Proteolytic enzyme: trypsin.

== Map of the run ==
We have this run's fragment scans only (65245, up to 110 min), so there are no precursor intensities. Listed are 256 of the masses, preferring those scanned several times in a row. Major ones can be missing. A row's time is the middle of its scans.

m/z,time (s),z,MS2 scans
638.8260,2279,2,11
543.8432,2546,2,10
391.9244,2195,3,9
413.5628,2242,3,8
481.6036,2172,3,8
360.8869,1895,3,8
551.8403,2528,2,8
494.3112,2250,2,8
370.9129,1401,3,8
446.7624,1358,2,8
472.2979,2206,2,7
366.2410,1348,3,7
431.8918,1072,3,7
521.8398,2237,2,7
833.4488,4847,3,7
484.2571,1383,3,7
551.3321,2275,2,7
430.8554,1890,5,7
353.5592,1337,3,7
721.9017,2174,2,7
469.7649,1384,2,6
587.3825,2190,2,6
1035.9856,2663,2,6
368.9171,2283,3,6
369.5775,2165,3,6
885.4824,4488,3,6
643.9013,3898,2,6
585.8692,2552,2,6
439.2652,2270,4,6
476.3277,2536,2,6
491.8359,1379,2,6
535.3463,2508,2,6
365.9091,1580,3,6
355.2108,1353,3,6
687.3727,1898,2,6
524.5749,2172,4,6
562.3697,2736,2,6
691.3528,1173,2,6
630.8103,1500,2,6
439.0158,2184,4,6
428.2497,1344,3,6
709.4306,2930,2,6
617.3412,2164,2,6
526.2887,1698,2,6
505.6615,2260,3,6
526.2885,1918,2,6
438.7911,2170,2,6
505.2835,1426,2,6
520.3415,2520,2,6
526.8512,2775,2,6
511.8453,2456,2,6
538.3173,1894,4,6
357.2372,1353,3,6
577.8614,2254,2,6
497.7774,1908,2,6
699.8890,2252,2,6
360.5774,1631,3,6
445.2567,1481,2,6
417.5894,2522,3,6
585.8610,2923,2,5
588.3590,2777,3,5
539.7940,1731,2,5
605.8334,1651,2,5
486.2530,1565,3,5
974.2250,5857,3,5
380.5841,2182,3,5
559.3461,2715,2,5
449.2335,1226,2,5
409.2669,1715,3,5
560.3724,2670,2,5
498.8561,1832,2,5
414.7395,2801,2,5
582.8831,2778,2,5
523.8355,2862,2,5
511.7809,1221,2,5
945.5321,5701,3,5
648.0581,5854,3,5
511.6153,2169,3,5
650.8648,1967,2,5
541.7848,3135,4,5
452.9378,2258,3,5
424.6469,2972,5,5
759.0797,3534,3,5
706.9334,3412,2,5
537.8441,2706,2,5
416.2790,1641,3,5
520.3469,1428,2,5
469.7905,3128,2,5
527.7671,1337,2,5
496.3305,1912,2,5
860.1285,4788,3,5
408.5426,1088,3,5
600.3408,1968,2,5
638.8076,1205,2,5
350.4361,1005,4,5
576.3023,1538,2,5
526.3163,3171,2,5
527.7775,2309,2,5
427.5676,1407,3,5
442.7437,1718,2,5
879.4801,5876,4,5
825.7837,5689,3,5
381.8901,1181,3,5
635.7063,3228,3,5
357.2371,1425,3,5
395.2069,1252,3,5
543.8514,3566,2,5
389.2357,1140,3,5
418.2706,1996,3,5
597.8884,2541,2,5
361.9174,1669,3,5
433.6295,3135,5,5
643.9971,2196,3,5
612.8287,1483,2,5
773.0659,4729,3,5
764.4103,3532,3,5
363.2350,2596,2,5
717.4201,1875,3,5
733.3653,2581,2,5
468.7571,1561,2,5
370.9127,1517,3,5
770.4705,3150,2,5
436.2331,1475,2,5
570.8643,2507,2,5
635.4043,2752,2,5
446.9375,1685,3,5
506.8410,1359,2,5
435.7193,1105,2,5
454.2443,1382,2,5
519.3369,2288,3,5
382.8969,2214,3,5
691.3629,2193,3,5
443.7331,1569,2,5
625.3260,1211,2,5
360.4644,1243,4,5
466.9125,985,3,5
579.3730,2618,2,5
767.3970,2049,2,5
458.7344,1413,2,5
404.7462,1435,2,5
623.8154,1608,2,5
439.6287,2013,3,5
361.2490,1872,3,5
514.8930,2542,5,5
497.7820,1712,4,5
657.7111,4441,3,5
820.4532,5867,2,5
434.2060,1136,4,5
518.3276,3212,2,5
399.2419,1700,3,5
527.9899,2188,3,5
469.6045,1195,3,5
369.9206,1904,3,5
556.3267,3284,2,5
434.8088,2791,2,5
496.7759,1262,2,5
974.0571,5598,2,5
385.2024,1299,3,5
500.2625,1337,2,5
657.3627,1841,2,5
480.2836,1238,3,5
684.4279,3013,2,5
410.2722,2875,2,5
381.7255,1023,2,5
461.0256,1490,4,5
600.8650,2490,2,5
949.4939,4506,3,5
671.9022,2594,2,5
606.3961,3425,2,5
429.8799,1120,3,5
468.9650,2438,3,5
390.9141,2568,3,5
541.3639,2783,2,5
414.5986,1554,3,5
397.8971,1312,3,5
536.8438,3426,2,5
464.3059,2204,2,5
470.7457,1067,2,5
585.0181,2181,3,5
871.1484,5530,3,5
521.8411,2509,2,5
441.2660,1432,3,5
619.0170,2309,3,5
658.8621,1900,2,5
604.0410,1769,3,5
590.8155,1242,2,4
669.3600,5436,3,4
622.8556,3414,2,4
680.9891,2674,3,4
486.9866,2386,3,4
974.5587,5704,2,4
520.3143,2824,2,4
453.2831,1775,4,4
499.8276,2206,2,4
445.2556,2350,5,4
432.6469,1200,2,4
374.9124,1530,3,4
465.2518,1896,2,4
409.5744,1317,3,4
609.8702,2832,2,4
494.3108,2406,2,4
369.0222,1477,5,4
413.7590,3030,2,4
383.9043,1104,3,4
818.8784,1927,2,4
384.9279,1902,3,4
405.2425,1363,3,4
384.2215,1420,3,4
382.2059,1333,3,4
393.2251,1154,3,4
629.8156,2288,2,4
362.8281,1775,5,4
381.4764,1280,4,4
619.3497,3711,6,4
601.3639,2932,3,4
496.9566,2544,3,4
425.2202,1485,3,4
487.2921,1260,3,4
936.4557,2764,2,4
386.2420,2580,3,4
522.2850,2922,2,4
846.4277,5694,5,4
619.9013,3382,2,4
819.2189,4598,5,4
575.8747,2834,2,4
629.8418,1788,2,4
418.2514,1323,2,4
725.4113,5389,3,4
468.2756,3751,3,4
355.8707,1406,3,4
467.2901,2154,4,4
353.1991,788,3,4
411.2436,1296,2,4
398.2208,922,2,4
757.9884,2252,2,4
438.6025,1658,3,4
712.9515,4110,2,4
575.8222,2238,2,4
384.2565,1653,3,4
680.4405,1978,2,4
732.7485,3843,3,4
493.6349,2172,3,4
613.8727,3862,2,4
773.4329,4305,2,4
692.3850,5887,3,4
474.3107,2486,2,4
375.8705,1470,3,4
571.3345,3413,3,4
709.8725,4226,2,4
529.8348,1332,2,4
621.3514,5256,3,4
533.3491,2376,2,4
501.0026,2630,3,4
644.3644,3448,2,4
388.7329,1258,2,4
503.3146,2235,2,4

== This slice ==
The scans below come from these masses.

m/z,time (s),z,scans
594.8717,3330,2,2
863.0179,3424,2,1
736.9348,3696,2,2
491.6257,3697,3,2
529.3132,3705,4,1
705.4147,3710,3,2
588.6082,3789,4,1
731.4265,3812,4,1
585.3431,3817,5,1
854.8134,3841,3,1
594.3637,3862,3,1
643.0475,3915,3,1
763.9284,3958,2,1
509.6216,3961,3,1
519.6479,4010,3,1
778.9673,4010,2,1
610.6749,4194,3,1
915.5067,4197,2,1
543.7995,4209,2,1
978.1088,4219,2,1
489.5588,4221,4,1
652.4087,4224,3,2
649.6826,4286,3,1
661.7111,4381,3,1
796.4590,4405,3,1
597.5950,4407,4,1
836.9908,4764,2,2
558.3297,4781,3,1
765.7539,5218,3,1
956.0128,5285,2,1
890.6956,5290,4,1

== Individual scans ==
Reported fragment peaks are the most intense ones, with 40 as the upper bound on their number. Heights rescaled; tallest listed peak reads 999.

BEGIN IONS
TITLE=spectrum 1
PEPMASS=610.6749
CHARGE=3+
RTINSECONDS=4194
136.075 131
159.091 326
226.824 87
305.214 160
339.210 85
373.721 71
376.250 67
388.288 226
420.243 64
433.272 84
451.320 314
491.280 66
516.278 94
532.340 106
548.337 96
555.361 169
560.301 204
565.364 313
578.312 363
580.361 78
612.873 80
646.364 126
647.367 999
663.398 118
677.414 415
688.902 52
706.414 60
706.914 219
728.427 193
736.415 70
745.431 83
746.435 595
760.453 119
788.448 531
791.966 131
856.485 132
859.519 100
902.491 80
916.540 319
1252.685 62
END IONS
Leading candidate: [+304.2071]-DASPLWGAYNK[+304.2071] - 99%
Fragment matches:
* 136.075 = imm. Y
* 159.091 = imm. W
* 305.214 = tag ion
* 420.243 = b1
* 451.320 = y1
* 491.280 = b2
* 548.337 = y2-NH3
* 560.301 = b3-H2O
* 565.364 = y2
* 578.312 = b3
* 728.427 = y3
* 760.453 = a5
* 788.448 = b5
* 856.485 = y5
Probably mixed in: [+304.2071]-AGVDVLGISTDK[+304.2071]PEK[+304.2071] (4+, m/z 611.12): b2 433.272, b3 532.340, y2 580.361, b4 647.367, y3 677.414, b5 746.435, b6 859.519, b7 916.540

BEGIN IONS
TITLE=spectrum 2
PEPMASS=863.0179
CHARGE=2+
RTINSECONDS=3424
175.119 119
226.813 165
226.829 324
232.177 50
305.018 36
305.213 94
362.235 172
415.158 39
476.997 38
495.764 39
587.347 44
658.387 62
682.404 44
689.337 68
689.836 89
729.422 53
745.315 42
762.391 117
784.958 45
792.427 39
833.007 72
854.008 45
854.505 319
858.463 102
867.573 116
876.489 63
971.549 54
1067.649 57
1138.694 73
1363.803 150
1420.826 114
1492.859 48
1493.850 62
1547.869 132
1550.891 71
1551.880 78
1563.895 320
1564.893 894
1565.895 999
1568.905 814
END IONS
Leading candidate: [+304.2071]-GPQAAEIFK[+304.2071]R - 99%
Fragment matches:
* 175.119 = y1
* 305.213 = tag ion
* 362.235 = b1
* 587.347 = b3
* 658.387 = b4
* 682.404 = y9++
* 729.422 = b5
* 854.008 = parent-H2O++
* 854.505 = parent-NH3++
* 858.463 = b6
* 867.573 = y4
* 971.549 = b7
* 1067.649 = y6
* 1138.694 = y7
* 1363.803 = y9

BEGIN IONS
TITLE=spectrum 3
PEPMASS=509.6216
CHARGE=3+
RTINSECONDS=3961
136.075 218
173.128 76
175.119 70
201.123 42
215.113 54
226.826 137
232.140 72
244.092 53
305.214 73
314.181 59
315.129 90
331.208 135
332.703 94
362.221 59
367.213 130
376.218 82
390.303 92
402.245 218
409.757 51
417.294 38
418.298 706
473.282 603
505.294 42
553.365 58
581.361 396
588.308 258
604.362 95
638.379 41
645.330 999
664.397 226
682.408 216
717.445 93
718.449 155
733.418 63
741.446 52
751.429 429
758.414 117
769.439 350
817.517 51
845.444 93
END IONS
Leading candidate: [+304.2071]-LYTSLGDAAVGR - 99%
Fragment matches:
* 136.075 = imm. Y
* 173.128 = int SL-CO
* 175.119 = y1
* 201.123 = int SL
* 215.113 = y2-NH3
* 232.140 = y2
* 244.092 = int GDA
* 305.214 = tag ion
* 314.181 = y3-NH3
* 315.129 = int GDAA
* 331.208 = y3
* 390.303 = a1
* 402.245 = y4
* 418.298 = b1
* 473.282 = y5
* 553.365 = a2
* 581.361 = b2
* 588.308 = y6
* 645.330 = y7
* 664.397 = b3-H2O
* 682.408 = b3
* 741.446 = a4
* 751.429 = b4-H2O
* 758.414 = y8
* 769.439 = b4
* 845.444 = y9

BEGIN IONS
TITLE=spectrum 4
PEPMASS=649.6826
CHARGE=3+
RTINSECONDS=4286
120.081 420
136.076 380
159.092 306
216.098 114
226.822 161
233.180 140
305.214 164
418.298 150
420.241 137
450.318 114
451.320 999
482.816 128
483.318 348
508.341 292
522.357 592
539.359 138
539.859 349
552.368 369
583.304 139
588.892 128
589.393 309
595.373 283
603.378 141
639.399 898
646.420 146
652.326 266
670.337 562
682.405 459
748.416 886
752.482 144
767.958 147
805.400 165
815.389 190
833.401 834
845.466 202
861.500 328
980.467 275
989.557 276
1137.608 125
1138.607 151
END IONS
Leading candidate: [+304.2071]-DYSYFNTLSTK[+304.2071] - 99%
Fragment matches:
* 120.081 = imm. F
* 136.076 = imm. Y
* 216.098 = int NT
* 305.214 = tag ion
* 420.241 = b1
* 451.320 = y1
* 552.368 = y2
* 583.304 = b2
* 639.399 = y3
* 652.326 = b3-H2O
* 670.337 = b3
* 752.482 = y4
* 805.400 = a4
* 815.389 = b4-H2O
* 833.401 = b4
* 980.467 = b5

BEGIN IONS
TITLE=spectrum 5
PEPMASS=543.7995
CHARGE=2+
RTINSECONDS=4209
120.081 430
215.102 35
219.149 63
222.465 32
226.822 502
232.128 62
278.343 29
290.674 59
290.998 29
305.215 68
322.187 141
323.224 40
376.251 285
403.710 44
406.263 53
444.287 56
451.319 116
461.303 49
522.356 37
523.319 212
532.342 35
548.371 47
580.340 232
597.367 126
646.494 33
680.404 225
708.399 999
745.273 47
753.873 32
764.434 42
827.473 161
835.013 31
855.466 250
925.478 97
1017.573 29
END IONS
Leading candidate: [+304.2071]-AFGQFVN - 95%
Fragment matches:
* 120.081 = imm. F
* 215.102 = y2-NH3
* 232.128 = y2
* 305.215 = tag ion
* 376.251 = b1
* 523.319 = b2
* 580.340 = b3
* 680.404 = a4
* 708.399 = b4
* 827.473 = a5
* 855.466 = b5

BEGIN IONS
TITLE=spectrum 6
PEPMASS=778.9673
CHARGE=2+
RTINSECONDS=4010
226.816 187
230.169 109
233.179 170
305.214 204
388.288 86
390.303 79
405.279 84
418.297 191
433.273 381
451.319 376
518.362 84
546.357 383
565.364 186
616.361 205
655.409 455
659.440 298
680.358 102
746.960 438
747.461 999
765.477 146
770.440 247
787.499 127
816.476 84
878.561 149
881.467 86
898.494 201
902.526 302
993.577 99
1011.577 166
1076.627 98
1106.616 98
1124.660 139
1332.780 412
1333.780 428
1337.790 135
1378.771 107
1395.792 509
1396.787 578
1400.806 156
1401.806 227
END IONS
Leading candidate: [+304.2071]-QLIQDGFK[+304.2071] - 99%
Fragment matches:
* 305.214 = tag ion
* 405.279 = a1
* 433.273 = b1
* 451.319 = y1
* 518.362 = a2
* 546.357 = b2
* 655.409 = y3
* 659.440 = b3
* 770.440 = y4
* 787.499 = b4
* 881.467 = y5-NH3
* 898.494 = y5
* 902.526 = b5
* 993.577 = y6-H2O
* 1011.577 = y6
* 1106.616 = b7
* 1124.660 = y7

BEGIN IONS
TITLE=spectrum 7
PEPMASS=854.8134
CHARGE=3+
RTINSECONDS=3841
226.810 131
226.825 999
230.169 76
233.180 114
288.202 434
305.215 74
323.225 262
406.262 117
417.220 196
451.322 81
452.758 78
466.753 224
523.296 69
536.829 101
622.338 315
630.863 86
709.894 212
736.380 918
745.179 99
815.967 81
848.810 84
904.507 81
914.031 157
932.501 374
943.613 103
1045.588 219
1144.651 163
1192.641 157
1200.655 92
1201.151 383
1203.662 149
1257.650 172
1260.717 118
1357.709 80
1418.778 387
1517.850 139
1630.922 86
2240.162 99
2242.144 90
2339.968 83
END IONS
Leading candidate: unknown

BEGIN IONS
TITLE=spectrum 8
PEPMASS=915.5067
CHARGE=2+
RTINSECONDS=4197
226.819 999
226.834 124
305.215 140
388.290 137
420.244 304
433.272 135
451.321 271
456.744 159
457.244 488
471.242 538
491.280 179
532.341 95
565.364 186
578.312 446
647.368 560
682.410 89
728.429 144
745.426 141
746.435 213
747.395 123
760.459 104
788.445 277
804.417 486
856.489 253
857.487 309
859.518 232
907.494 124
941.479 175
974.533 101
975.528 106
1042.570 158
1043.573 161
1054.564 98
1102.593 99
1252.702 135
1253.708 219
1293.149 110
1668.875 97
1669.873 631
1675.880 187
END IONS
Same neutral mass as scan 1, in a different charge state and at about the same time. Recurring here: that scan's b1, b2, b3, b5, y1, y2, y3 and y5.
Leading candidate: [+304.2071]-DASPLWGAYNK[+304.2071] - 99%
Fragment matches:
* 305.215 = tag ion
* 420.244 = b1
* 451.321 = y1
* 491.280 = b2
* 565.364 = y2
* 578.312 = b3
* 728.429 = y3
* 760.459 = a5
* 788.445 = b5
* 856.489 = y5
* 974.533 = b6
* 975.528 = b6 iso1
* 1042.570 = y6
* 1043.573 = y6 iso1
* 1102.593 = b8
* 1252.702 = y8

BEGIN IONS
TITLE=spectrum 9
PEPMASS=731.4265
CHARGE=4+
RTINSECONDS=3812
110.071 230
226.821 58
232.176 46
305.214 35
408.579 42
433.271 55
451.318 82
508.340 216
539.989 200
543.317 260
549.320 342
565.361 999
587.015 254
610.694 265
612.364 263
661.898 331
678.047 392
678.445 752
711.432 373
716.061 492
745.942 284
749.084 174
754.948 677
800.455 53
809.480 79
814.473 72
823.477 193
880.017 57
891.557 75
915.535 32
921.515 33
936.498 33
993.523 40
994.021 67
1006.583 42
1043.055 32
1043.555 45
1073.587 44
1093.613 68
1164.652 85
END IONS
Leading candidate: [+304.2071]-QATK[+304.2071]GEVVSHIASDNVLGGK[+304.2071] - 99%
Fragment matches:
* 110.071 = imm. H
* 305.214 = tag ion
* 433.271 = b1
* 451.318 = y1
* 508.340 = y2
* 549.320 = b10+++
* 565.361 = y3
* 587.015 = b11+++
* 610.694 = b12+++
* 612.364 = b6++
* 661.898 = b7++
* 678.047 = b14+++
* 678.445 = y4
* 711.432 = b8++
* 716.061 = b15+++
* 745.942 = b9-H2O++
* 749.084 = b16+++
* 754.948 = b9++
* 814.473 = b10-H2O++
* 823.477 = b10++
* 880.017 = b11++
* 891.557 = y6
* 915.535 = b12++
* 1006.583 = y7
* 1073.587 = b15++
* 1093.613 = y8
* 1164.652 = y9

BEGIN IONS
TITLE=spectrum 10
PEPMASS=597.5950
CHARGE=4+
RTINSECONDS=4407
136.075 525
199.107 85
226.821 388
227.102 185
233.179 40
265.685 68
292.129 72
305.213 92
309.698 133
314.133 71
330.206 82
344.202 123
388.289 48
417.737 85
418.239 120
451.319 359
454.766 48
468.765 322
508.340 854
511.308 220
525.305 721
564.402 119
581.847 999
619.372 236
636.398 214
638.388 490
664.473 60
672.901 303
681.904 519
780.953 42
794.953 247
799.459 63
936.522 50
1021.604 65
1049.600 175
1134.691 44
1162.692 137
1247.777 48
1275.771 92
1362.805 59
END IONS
Leading candidate: [+304.2071]-RAEFQIIISPEYQGK[+304.2071] - 99%
Fragment matches:
* 136.075 = imm. Y
* 199.107 = int PE-CO
* 227.102 = int PE
* 292.129 = int YQ
* 305.213 = tag ion
* 314.133 = int SPE
* 451.319 = y1
* 468.765 = b5++
* 508.340 = y2
* 525.305 = b6++
* 581.847 = b7++
* 619.372 = y3-NH3
* 636.398 = y3
* 638.388 = b8++
* 672.901 = b9-H2O++
* 681.904 = b9++
* 794.953 = b11++
* 799.459 = y4
* 936.522 = b5
* 1021.604 = a6
* 1049.600 = b6
* 1134.691 = a7
* 1162.692 = b7
* 1247.777 = a8
* 1275.771 = b8
* 1362.805 = b9

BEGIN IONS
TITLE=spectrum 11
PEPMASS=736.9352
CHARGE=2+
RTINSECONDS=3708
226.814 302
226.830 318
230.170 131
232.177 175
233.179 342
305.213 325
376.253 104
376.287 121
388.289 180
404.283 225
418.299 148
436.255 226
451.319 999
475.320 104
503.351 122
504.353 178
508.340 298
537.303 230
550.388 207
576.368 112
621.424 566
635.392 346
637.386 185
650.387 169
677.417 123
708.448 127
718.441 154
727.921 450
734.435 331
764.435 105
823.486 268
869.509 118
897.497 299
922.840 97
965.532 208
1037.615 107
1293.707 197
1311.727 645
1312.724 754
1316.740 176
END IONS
Leading candidate: [+304.2071]-MTISVEGK[+304.2071] - 99%
Fragment matches:
* 305.213 = tag ion
* 436.255 = b1
* 451.319 = y1
* 508.340 = y2
* 537.303 = b2
* 637.386 = y3
* 650.387 = b3
* 718.441 = y4-H2O
* 823.486 = y5
* 965.532 = b6
* 1037.615 = y7

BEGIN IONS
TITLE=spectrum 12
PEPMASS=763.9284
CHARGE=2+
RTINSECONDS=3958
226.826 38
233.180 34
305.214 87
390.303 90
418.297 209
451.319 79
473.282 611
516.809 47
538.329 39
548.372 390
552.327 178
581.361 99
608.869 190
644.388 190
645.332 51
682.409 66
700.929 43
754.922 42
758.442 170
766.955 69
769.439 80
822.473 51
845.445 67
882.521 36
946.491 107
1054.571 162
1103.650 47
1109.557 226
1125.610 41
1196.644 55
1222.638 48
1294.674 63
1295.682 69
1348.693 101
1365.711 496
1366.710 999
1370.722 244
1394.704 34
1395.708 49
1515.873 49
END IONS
Same neutral mass as scan 3, at another charge and at about the same time. Shared peaks include that scan's b1, b2, b3, b4, y5, y7 and y9.
Leading candidate: [+304.2071]-LYTSLGDAAVGR - 99%
Fragment matches:
* 305.214 = tag ion
* 390.303 = a1
* 418.297 = b1
* 473.282 = y5
* 581.361 = b2
* 645.332 = y7
* 682.409 = b3
* 754.922 = parent-H2O++
* 769.439 = b4
* 845.445 = y9
* 882.521 = b5
* 946.491 = y10
* 1054.571 = b7
* 1109.557 = y11
* 1125.610 = b8
* 1196.644 = b9

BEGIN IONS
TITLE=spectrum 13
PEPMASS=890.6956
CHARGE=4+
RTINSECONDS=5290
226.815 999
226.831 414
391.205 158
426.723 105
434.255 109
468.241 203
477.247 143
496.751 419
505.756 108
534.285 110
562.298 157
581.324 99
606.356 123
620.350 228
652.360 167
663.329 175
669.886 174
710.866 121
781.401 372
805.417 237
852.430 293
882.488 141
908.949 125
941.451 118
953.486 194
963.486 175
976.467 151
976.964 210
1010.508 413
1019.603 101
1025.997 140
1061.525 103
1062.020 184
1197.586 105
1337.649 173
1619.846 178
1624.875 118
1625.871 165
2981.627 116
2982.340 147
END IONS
Leading candidate: [+304.2071]-EFAEATGIDSLAVAIGTAHGM[+15.9949]YASAPALDFSR - 90%
Fragment matches:
* 391.205 = y3-H2O
* 434.255 = b1
* 581.324 = b2
* 652.360 = b3
* 781.401 = b4
* 805.417 = y7
* 953.486 = b6
* 963.486 = y9
* 976.467 = y19++
* 976.964 = y19++ iso1
* 1010.508 = b7
* 1025.997 = y20++
* 1061.525 = y21++
* 1062.020 = y21++ iso1
* 1197.586 = y11
* 1337.649 = y13-CH4SO

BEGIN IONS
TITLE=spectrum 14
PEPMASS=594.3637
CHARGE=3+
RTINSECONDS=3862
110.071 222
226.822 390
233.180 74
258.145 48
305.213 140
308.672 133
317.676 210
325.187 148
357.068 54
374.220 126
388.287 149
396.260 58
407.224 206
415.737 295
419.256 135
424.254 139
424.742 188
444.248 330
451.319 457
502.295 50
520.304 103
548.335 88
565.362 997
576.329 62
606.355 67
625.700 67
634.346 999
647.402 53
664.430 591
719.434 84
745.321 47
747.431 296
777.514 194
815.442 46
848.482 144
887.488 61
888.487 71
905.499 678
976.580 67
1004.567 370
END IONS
Leading candidate: [+304.2071]-NTNITGVIVNK[+304.2071] - 99%
Fragment matches:
* 258.145 = int TGV
* 305.213 = tag ion
* 419.256 = b1
* 451.319 = y1
* 502.295 = b2-H2O
* 520.304 = b2
* 548.335 = y2-NH3
* 565.362 = y2
* 606.355 = a3
* 634.346 = b3
* 647.402 = y3-NH3
* 664.430 = y3
* 719.434 = a4
* 747.431 = b4
* 777.514 = y4
* 848.482 = b5
* 887.488 = b6-H2O
* 905.499 = b6
* 1004.567 = b7

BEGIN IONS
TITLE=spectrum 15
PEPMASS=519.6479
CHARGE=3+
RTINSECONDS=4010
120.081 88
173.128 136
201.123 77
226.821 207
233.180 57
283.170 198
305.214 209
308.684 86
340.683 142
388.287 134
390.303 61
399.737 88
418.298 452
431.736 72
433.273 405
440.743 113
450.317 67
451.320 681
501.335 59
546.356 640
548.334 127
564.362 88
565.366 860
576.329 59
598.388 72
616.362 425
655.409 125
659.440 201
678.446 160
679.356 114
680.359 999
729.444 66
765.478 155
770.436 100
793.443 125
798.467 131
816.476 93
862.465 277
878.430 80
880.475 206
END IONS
Same neutral mass as scan 6, at another charge and at about the same time. The peaks in common include that scan's b1, b2, b3, y1, y3 and y4.
Leading candidate: [+304.2071]-QLIQDGFK[+304.2071] - 99%
Fragment matches:
* 120.081 = imm. F
* 305.214 = tag ion
* 433.273 = b1
* 440.743 = y5-H2O++
* 451.320 = y1
* 546.356 = b2
* 598.388 = y2
* 655.409 = y3
* 659.440 = b3
* 770.436 = y4

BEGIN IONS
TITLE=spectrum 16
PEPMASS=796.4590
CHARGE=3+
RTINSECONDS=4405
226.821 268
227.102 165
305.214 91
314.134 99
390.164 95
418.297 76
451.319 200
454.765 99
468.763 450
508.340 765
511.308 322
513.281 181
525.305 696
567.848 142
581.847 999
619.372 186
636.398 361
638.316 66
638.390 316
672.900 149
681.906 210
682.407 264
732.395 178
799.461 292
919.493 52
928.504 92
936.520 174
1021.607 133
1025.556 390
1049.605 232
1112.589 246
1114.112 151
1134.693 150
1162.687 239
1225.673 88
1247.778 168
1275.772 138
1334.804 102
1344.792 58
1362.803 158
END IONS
The same neutral mass as scan 10, in a different charge state and at about the same time. Recurring here: scan 10's b8, b8++, b9, b9++, y1, y2, y3 and y4.
Leading candidate: [+304.2071]-RAEFQIIISPEYQGK[+304.2071] - 99%
Fragment matches:
* 227.102 = int PE
* 305.214 = tag ion
* 314.134 = int SPE
* 390.164 = int PEY
* 451.319 = y1
* 468.763 = b5++
* 508.340 = y2
* 513.281 = y6++
* 525.305 = b6++
* 581.847 = b7++
* 619.372 = y3-NH3
* 636.398 = y3
* 638.390 = b8++
* 672.900 = b9-H2O++
* 681.906 = b9++
* 682.407 = b9++ iso1
* 799.461 = y4
* 919.493 = b5-NH3
* 928.504 = y5
* 936.520 = b5
* 1021.607 = a6
* 1025.556 = y6
* 1049.605 = b6
* 1112.589 = y7
* 1134.693 = a7
* 1162.687 = b7
* 1225.673 = y8
* 1247.778 = a8
* 1275.772 = b8
* 1334.804 = a9
* 1344.792 = b9-H2O
* 1362.803 = b9

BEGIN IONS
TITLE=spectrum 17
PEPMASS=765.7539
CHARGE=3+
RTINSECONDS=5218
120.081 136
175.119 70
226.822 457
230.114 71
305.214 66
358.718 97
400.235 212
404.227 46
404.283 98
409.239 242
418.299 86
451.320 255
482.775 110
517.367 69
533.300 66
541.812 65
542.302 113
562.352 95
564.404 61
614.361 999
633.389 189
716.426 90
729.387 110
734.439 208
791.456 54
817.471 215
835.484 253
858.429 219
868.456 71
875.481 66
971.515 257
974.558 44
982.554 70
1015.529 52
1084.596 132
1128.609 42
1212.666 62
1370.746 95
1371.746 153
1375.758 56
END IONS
Leading candidate: [+304.2071]-IGSATTFTQLIEDPITQR - 99%
Fragment matches:
* 120.081 = imm. F
* 175.119 = y1
* 230.114 = int TQ
* 305.214 = tag ion
* 404.227 = y3
* 418.299 = b1
* 562.352 = b3
* 614.361 = y5
* 633.389 = b4
* 716.426 = b5-H2O
* 729.387 = y6
* 734.439 = b5
* 817.471 = b6-H2O
* 835.484 = b6
* 858.429 = y7
* 971.515 = y8
* 982.554 = b7
* 1084.596 = y9
* 1212.666 = y10

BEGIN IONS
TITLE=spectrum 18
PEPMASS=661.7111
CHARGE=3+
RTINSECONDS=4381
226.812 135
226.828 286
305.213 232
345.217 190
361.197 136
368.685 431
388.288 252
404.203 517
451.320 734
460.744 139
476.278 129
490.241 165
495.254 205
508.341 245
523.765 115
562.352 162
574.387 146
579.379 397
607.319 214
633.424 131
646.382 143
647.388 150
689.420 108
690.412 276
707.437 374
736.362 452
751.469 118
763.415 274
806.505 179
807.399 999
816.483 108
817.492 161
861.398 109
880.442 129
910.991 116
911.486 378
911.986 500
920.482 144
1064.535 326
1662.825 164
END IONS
Leading candidate: [+304.2071]-GNMEALSGLVQQK[+304.2071] - 99%
Fragment matches:
* 305.213 = tag ion
* 451.320 = y1
* 476.278 = b2
* 562.352 = y2-NH3
* 579.379 = y2
* 607.319 = b3
* 690.412 = y3-NH3
* 707.437 = y3
* 736.362 = b4
* 806.505 = y4
* 807.399 = b5
* 920.482 = b6
* 1064.535 = b8

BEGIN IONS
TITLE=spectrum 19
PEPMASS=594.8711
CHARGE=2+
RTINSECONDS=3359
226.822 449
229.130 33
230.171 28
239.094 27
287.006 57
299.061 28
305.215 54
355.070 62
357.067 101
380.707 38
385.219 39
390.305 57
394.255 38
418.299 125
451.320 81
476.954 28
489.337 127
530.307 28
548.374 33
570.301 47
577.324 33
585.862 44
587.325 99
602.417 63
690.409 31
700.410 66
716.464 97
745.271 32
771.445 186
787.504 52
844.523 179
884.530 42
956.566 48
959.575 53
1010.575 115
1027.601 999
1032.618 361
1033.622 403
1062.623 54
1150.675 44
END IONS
Leading candidate: [+304.2071]-LAIGGAGVAR - 99%
Fragment matches:
* 229.130 = y2-NH3
* 305.215 = tag ion
* 385.219 = y4-NH3
* 390.305 = a1
* 418.299 = b1
* 489.337 = b2
* 530.307 = y6
* 570.301 = y7-NH3
* 585.862 = parent-H2O++
* 587.325 = y7
* 602.417 = b3
* 700.410 = y8
* 716.464 = b5
* 771.445 = y9
* 787.504 = b6
* 844.523 = b7

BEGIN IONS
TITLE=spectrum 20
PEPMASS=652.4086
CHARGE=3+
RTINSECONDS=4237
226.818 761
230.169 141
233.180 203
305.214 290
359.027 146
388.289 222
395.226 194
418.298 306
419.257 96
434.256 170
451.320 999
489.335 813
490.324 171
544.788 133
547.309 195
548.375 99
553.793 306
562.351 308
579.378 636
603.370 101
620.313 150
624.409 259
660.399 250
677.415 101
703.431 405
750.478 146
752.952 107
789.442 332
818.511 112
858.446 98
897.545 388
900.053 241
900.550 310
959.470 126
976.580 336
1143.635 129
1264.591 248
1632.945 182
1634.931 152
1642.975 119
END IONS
Leading candidate: [+304.2071]-EIK[+304.2071]PEWLK[+304.2071] - 95%
Fragment matches:
* 305.214 = tag ion
* 434.256 = b1
* 451.320 = y1
* 490.324 = b3++
* 603.370 = b5++
* 750.478 = y3
* 752.952 = b7++
* 976.580 = y5

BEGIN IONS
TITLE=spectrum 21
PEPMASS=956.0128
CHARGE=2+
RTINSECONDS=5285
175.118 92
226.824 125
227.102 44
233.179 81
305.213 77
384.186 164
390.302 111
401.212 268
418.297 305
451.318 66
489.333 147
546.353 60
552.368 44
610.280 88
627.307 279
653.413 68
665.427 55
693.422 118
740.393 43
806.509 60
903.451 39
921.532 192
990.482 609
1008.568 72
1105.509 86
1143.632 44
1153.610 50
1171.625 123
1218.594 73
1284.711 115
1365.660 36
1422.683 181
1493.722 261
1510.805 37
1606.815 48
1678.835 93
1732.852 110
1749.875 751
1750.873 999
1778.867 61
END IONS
Leading candidate: [+304.2071]-LAGFLDSYIPEPER - 99%
Fragment matches:
* 175.118 = y1
* 227.102 = int PE
* 305.213 = tag ion
* 384.186 = y3-NH3
* 390.302 = a1
* 401.212 = y3
* 418.297 = b1
* 489.333 = b2
* 546.353 = b3
* 610.280 = y5-NH3
* 627.307 = y5
* 665.427 = a4
* 693.422 = b4
* 740.393 = y6
* 806.509 = b5
* 903.451 = y7
* 921.532 = b6
* 990.482 = y8
* 1008.568 = b7
* 1105.509 = y9
* 1143.632 = a8
* 1153.610 = b8-H2O
* 1171.625 = b8
* 1218.594 = y10
* 1284.711 = b9
* 1365.660 = y11
* 1422.683 = y12
* 1493.722 = y13
* 1510.805 = b11

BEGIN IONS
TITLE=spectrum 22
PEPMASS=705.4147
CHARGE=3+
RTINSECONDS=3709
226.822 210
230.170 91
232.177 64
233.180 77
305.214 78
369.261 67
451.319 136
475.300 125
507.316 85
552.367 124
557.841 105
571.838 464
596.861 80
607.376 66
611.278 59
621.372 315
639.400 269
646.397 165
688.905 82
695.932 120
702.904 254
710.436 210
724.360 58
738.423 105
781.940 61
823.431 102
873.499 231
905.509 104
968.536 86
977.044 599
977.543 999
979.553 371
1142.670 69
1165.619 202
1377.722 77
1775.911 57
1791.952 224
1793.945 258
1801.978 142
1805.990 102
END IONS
Leading candidate: [+304.2071]-K[+304.2071]FEEVYASTK[+304.2071] - 99%
Fragment matches:
* 305.214 = tag ion
* 369.261 = b1++
* 451.319 = y1
* 507.316 = b3++
* 552.367 = y2
* 571.838 = b4++
* 621.372 = b5++
* 639.400 = y3
* 702.904 = b6++
* 710.436 = y4
* 738.423 = b7++
* 781.940 = b8++
* 873.499 = y5
* 1142.670 = b4
* 1377.722 = y9

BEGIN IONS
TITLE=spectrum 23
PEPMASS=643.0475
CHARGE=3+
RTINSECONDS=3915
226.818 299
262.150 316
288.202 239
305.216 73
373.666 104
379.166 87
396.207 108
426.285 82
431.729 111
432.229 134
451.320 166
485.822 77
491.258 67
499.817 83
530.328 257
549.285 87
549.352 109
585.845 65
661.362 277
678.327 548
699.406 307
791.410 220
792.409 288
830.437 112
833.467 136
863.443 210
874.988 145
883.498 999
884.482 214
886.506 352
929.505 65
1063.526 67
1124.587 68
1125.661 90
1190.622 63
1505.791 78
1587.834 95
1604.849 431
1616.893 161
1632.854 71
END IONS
Leading candidate: [+304.2071]-K[+304.2071]NFVANDLELR - 75%; alternatively [+304.2071]-K[+304.2071]NFVANDIELR - 20%
Fragment matches (first sequence):
* 288.202 = y2
* 305.216 = tag ion
* 426.285 = b2++
* 499.817 = b3++
* 530.328 = y4
* 549.352 = b4++
* 699.406 = b7++
* 830.437 = y7
* 929.505 = y8
* 1190.622 = y10

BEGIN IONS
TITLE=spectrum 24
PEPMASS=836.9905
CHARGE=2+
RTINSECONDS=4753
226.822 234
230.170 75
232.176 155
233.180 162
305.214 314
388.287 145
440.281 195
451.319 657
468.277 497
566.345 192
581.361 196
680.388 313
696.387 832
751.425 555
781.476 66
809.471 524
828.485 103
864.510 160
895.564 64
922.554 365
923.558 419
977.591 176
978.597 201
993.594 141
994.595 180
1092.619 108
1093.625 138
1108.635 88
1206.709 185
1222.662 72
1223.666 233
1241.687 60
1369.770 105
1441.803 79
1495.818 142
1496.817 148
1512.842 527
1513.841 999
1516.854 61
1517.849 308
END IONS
Leading candidate: [+304.2071]-YLDLIANDK[+304.2071] - 99%
Fragment matches:
* 305.214 = tag ion
* 440.281 = a1
* 451.319 = y1
* 468.277 = b1
* 566.345 = y2
* 581.361 = b2
* 680.388 = y3
* 696.387 = b3
* 751.425 = y4
* 781.476 = a4
* 809.471 = b4
* 828.485 = parent-NH3++
* 864.510 = y5
* 922.554 = b5
* 923.558 = b5 iso1
* 977.591 = y6
* 978.597 = y6 iso1
* 993.594 = b6
* 1092.619 = y7
* 1093.625 = y7 iso1
* 1222.662 = b8

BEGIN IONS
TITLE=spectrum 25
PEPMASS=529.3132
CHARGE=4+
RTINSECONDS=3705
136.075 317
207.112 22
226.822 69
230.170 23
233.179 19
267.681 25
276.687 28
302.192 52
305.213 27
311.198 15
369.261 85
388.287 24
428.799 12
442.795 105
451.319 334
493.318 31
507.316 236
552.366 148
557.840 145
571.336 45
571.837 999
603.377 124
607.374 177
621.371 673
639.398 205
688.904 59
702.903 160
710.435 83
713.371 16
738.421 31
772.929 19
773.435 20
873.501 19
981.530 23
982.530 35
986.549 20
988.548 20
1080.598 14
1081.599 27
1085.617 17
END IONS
The same neutral mass as scan 22, at another charge and at about the same time. The peaks in common include that scan's b5++, b6++, b7++, y1, y2, y3, y4 and y5.
Leading candidate: [+304.2071]-K[+304.2071]FEEVYASTK[+304.2071] - 99%
Fragment matches:
* 136.075 = imm. Y
* 267.681 = y2-H2O++
* 276.687 = y2++
* 305.213 = tag ion
* 311.198 = y3-H2O++
* 369.261 = b1++
* 442.795 = b2++
* 451.319 = y1
* 507.316 = b3++
* 552.366 = y2
* 571.837 = b4++
* 621.371 = b5++
* 639.398 = y3
* 702.903 = b6++
* 710.435 = y4
* 738.421 = b7++
* 772.929 = b8-H2O++
* 773.435 = b8-H2O++ iso1
* 873.501 = y5

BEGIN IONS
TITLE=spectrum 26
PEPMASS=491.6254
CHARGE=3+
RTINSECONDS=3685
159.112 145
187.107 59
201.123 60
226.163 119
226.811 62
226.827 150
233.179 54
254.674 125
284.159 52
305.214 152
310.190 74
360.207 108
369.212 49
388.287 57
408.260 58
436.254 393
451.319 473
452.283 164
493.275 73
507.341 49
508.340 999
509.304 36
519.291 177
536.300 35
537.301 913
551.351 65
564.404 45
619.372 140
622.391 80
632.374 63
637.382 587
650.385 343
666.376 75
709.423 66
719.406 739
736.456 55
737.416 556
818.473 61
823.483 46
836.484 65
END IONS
Same neutral mass as scan 11, at another charge and at about the same time. Shared peaks include scan 11's b1, b2, b3, y1, y2, y3 and y5.
Leading candidate: [+304.2071]-MTISVEGK[+304.2071] - 99%
Fragment matches:
* 159.112 = int SV-CO
* 187.107 = int SV
* 201.123 = int IS
* 226.163 = y1++
* 254.674 = y2++
* 305.214 = tag ion
* 310.190 = y3-H2O++
* 408.260 = a1
* 436.254 = b1
* 451.319 = y1
* 508.340 = y2
* 509.304 = a2
* 519.291 = b2-H2O
* 537.301 = b2
* 619.372 = y3-H2O
* 622.391 = a3
* 632.374 = b3-H2O
* 637.382 = y3
* 650.385 = b3
* 709.423 = a4
* 719.406 = b4-H2O
* 736.456 = y4
* 737.416 = b4
* 818.473 = b5-H2O
* 823.483 = y5
* 836.484 = b5

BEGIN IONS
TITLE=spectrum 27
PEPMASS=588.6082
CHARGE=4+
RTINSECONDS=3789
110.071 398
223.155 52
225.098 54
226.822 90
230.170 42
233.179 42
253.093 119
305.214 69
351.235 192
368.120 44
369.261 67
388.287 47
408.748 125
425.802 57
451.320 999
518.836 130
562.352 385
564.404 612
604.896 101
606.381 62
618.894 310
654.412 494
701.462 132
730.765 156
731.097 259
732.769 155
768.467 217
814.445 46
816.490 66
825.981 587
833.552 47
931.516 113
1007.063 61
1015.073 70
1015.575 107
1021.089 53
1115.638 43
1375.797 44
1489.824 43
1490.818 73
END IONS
Leading candidate: [+304.2071]-K[+304.2071]LGESIAIDDHIK[+304.2071] - 99%
Fragment matches:
* 110.071 = imm. H
* 225.098 = int DH-CO
* 253.093 = int DH
* 305.214 = tag ion
* 351.235 = y3++
* 368.120 = int DDH
* 369.261 = b1++
* 408.748 = y4++
* 425.802 = b2++
* 451.320 = y1
* 518.836 = b4++
* 562.352 = b5++
* 564.404 = y2
* 618.894 = b6++
* 654.412 = b7++
* 701.462 = y3
* 768.467 = b9++
* 816.490 = y4
* 825.981 = b10++
* 931.516 = y5
* 1115.638 = y7

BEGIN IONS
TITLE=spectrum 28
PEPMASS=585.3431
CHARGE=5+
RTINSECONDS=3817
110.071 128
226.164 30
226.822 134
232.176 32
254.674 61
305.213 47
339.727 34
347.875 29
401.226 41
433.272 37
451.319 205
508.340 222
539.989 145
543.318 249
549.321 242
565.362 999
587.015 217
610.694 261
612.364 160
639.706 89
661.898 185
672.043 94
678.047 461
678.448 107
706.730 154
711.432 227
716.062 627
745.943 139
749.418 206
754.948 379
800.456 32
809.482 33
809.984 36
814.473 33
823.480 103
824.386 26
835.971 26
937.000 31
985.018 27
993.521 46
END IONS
Same neutral mass as scan 9, in a different charge state and at about the same time. Shared peaks include that scan's b11+++, b12+++, b14+++, b15+++, y1, y2, y3 and y4.
Leading candidate: [+304.2071]-QATK[+304.2071]GEVVSHIASDNVLGGK[+304.2071] - 99%
Fragment matches:
* 110.071 = imm. H
* 226.164 = y1++
* 254.674 = y2++
* 305.213 = tag ion
* 339.727 = y4++
* 433.272 = b1
* 451.319 = y1
* 508.340 = y2
* 549.321 = b10+++
* 565.362 = y3
* 587.015 = b11+++
* 610.694 = b12+++
* 612.364 = b6++
* 639.706 = b13+++
* 661.898 = b7++
* 678.047 = b14+++
* 678.448 = y4
* 711.432 = b8++
* 716.062 = b15+++
* 745.943 = b9-H2O++
* 754.948 = b9++
* 814.473 = b10-H2O++
* 823.480 = b10++

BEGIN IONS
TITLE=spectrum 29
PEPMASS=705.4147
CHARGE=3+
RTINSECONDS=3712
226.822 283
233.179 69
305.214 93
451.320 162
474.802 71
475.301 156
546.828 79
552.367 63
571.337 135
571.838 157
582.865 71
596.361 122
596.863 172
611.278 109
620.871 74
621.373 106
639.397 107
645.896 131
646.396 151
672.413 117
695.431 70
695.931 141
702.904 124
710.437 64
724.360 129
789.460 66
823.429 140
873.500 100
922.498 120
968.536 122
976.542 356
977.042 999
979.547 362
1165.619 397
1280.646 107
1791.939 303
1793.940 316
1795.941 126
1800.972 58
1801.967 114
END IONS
Same precursor as scan 22 and at about the same time. Recurring here: scan 22's b4++, b5++, b6++, y1, y2, y3, y4 and y5.
Leading candidate: [+304.2071]-K[+304.2071]FEEVYASTK[+304.2071] - 90%
Fragment matches:
* 305.214 = tag ion
* 451.320 = y1
* 552.367 = y2
* 571.838 = b4++
* 621.373 = b5++
* 639.397 = y3
* 702.904 = b6++
* 710.437 = y4
* 873.500 = y5

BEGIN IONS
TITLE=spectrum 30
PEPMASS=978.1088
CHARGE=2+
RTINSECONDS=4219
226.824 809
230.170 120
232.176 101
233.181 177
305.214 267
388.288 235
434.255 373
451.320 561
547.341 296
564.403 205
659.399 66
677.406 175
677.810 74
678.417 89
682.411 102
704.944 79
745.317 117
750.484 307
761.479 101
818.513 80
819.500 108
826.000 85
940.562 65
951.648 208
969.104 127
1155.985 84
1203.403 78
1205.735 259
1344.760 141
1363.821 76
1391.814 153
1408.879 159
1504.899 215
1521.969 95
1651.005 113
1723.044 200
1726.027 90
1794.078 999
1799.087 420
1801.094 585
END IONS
The same neutral mass as scan 20, at another charge and at about the same time. Shared peaks include scan 20's b1, y1 and y3.
Leading candidate: [+304.2071]-EIK[+304.2071]PEWLK[+304.2071] - 95%
Fragment matches:
* 305.214 = tag ion
* 434.255 = b1
* 451.320 = y1
* 547.341 = b2
* 564.403 = y2
* 659.399 = int K[+304.2071]PE
* 704.944 = y6++
* 750.484 = y3
* 761.479 = y7++
* 951.648 = a3
* 969.104 = parent-H2O++
* 1205.735 = b5
* 1363.821 = a6
* 1391.814 = b6
* 1408.879 = y6
* 1504.899 = b7
* 1521.969 = y7

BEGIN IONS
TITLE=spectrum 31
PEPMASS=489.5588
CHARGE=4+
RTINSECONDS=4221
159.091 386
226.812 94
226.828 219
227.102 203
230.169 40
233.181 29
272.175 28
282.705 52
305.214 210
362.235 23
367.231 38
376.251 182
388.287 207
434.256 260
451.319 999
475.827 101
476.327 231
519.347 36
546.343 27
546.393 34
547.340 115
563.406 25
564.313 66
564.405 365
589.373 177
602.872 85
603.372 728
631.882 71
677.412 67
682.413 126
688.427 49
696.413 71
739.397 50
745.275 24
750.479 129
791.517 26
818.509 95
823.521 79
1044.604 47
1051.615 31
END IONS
The same neutral mass as scan 20, at another charge and at about the same time. The peaks in common include that scan's b1, b5++, y1 and y3.
Leading candidate: [+304.2071]-EIK[+304.2071]PEWLK[+304.2071] - 98%
Fragment matches:
* 159.091 = imm. W
* 227.102 = int PE
* 282.705 = y2++
* 305.214 = tag ion
* 367.231 = y3-NH3++
* 434.256 = b1
* 451.319 = y1
* 519.347 = a2
* 546.393 = y2-H2O
* 547.340 = b2
* 564.405 = y2
* 603.372 = b5++
* 696.413 = b6++
* 750.479 = y3

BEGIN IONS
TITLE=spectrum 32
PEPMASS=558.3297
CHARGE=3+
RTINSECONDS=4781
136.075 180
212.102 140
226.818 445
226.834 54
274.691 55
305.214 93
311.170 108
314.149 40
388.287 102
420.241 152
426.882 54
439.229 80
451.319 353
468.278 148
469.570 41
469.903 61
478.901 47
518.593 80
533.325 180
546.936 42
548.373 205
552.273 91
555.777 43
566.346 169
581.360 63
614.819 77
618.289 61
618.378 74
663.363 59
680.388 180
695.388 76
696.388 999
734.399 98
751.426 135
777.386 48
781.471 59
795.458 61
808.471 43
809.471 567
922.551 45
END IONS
Same neutral mass as scan 24, in a different charge state and at about the same time. Shared peaks include scan 24's b2, b3, b4, b5, y1, y2, y3 and y4.
Leading candidate: [+304.2071]-YLDLIANDK[+304.2071] - 99%
Fragment matches:
* 136.075 = imm. Y
* 305.214 = tag ion
* 451.319 = y1
* 468.278 = b1
* 566.346 = y2
* 581.360 = b2
* 663.363 = y3-NH3
* 680.388 = y3
* 696.388 = b3
* 734.399 = y4-NH3
* 751.426 = y4
* 781.471 = a4
* 809.471 = b4
* 922.551 = b5

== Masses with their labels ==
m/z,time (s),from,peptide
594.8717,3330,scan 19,[+304.2071]-LAIGGAGVAR
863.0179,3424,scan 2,[+304.2071]-GPQAAEIFK[+304.2071]R
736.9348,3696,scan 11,[+304.2071]-MTISVEGK[+304.2071]
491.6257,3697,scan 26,[+304.2071]-MTISVEGK[+304.2071]
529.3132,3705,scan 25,[+304.2071]-K[+304.2071]FEEVYASTK[+304.2071]
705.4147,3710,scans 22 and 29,[+304.2071]-K[+304.2071]FEEVYASTK[+304.2071]
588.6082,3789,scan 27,[+304.2071]-K[+304.2071]LGESIAIDDHIK[+304.2071]
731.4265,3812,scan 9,[+304.2071]-QATK[+304.2071]GEVVSHIASDNVLGGK[+304.2071]
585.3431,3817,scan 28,[+304.2071]-QATK[+304.2071]GEVVSHIASDNVLGGK[+304.2071]
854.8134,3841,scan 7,unlabelled
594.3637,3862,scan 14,[+304.2071]-NTNITGVIVNK[+304.2071]
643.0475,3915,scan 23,[+304.2071]-K[+304.2071]NFVANDLELR (I or L uncertain)
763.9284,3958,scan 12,[+304.2071]-LYTSLGDAAVGR
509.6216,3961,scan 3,[+304.2071]-LYTSLGDAAVGR
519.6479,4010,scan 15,[+304.2071]-QLIQDGFK[+304.2071]
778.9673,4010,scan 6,[+304.2071]-QLIQDGFK[+304.2071]
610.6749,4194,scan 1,[+304.2071]-DASPLWGAYNK[+304.2071]
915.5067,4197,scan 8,[+304.2071]-DASPLWGAYNK[+304.2071]
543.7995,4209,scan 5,[+304.2071]-AFGQFVN
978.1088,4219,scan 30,[+304.2071]-EIK[+304.2071]PEWLK[+304.2071]
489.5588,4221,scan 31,[+304.2071]-EIK[+304.2071]PEWLK[+304.2071]
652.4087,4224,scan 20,[+304.2071]-EIK[+304.2071]PEWLK[+304.2071]
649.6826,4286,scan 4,[+304.2071]-DYSYFNTLSTK[+304.2071]
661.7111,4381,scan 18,[+304.2071]-GNMEALSGLVQQK[+304.2071]
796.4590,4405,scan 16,[+304.2071]-RAEFQIIISPEYQGK[+304.2071]
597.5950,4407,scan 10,[+304.2071]-RAEFQIIISPEYQGK[+304.2071]
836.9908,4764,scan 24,[+304.2071]-YLDLIANDK[+304.2071]
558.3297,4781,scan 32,[+304.2071]-YLDLIANDK[+304.2071]
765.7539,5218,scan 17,[+304.2071]-IGSATTFTQLIEDPITQR
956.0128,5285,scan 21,[+304.2071]-LAGFLDSYIPEPER
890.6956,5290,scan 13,[+304.2071]-EFAEATGIDSLAVAIGTAHGM[+15.9949]YASAPALDFSR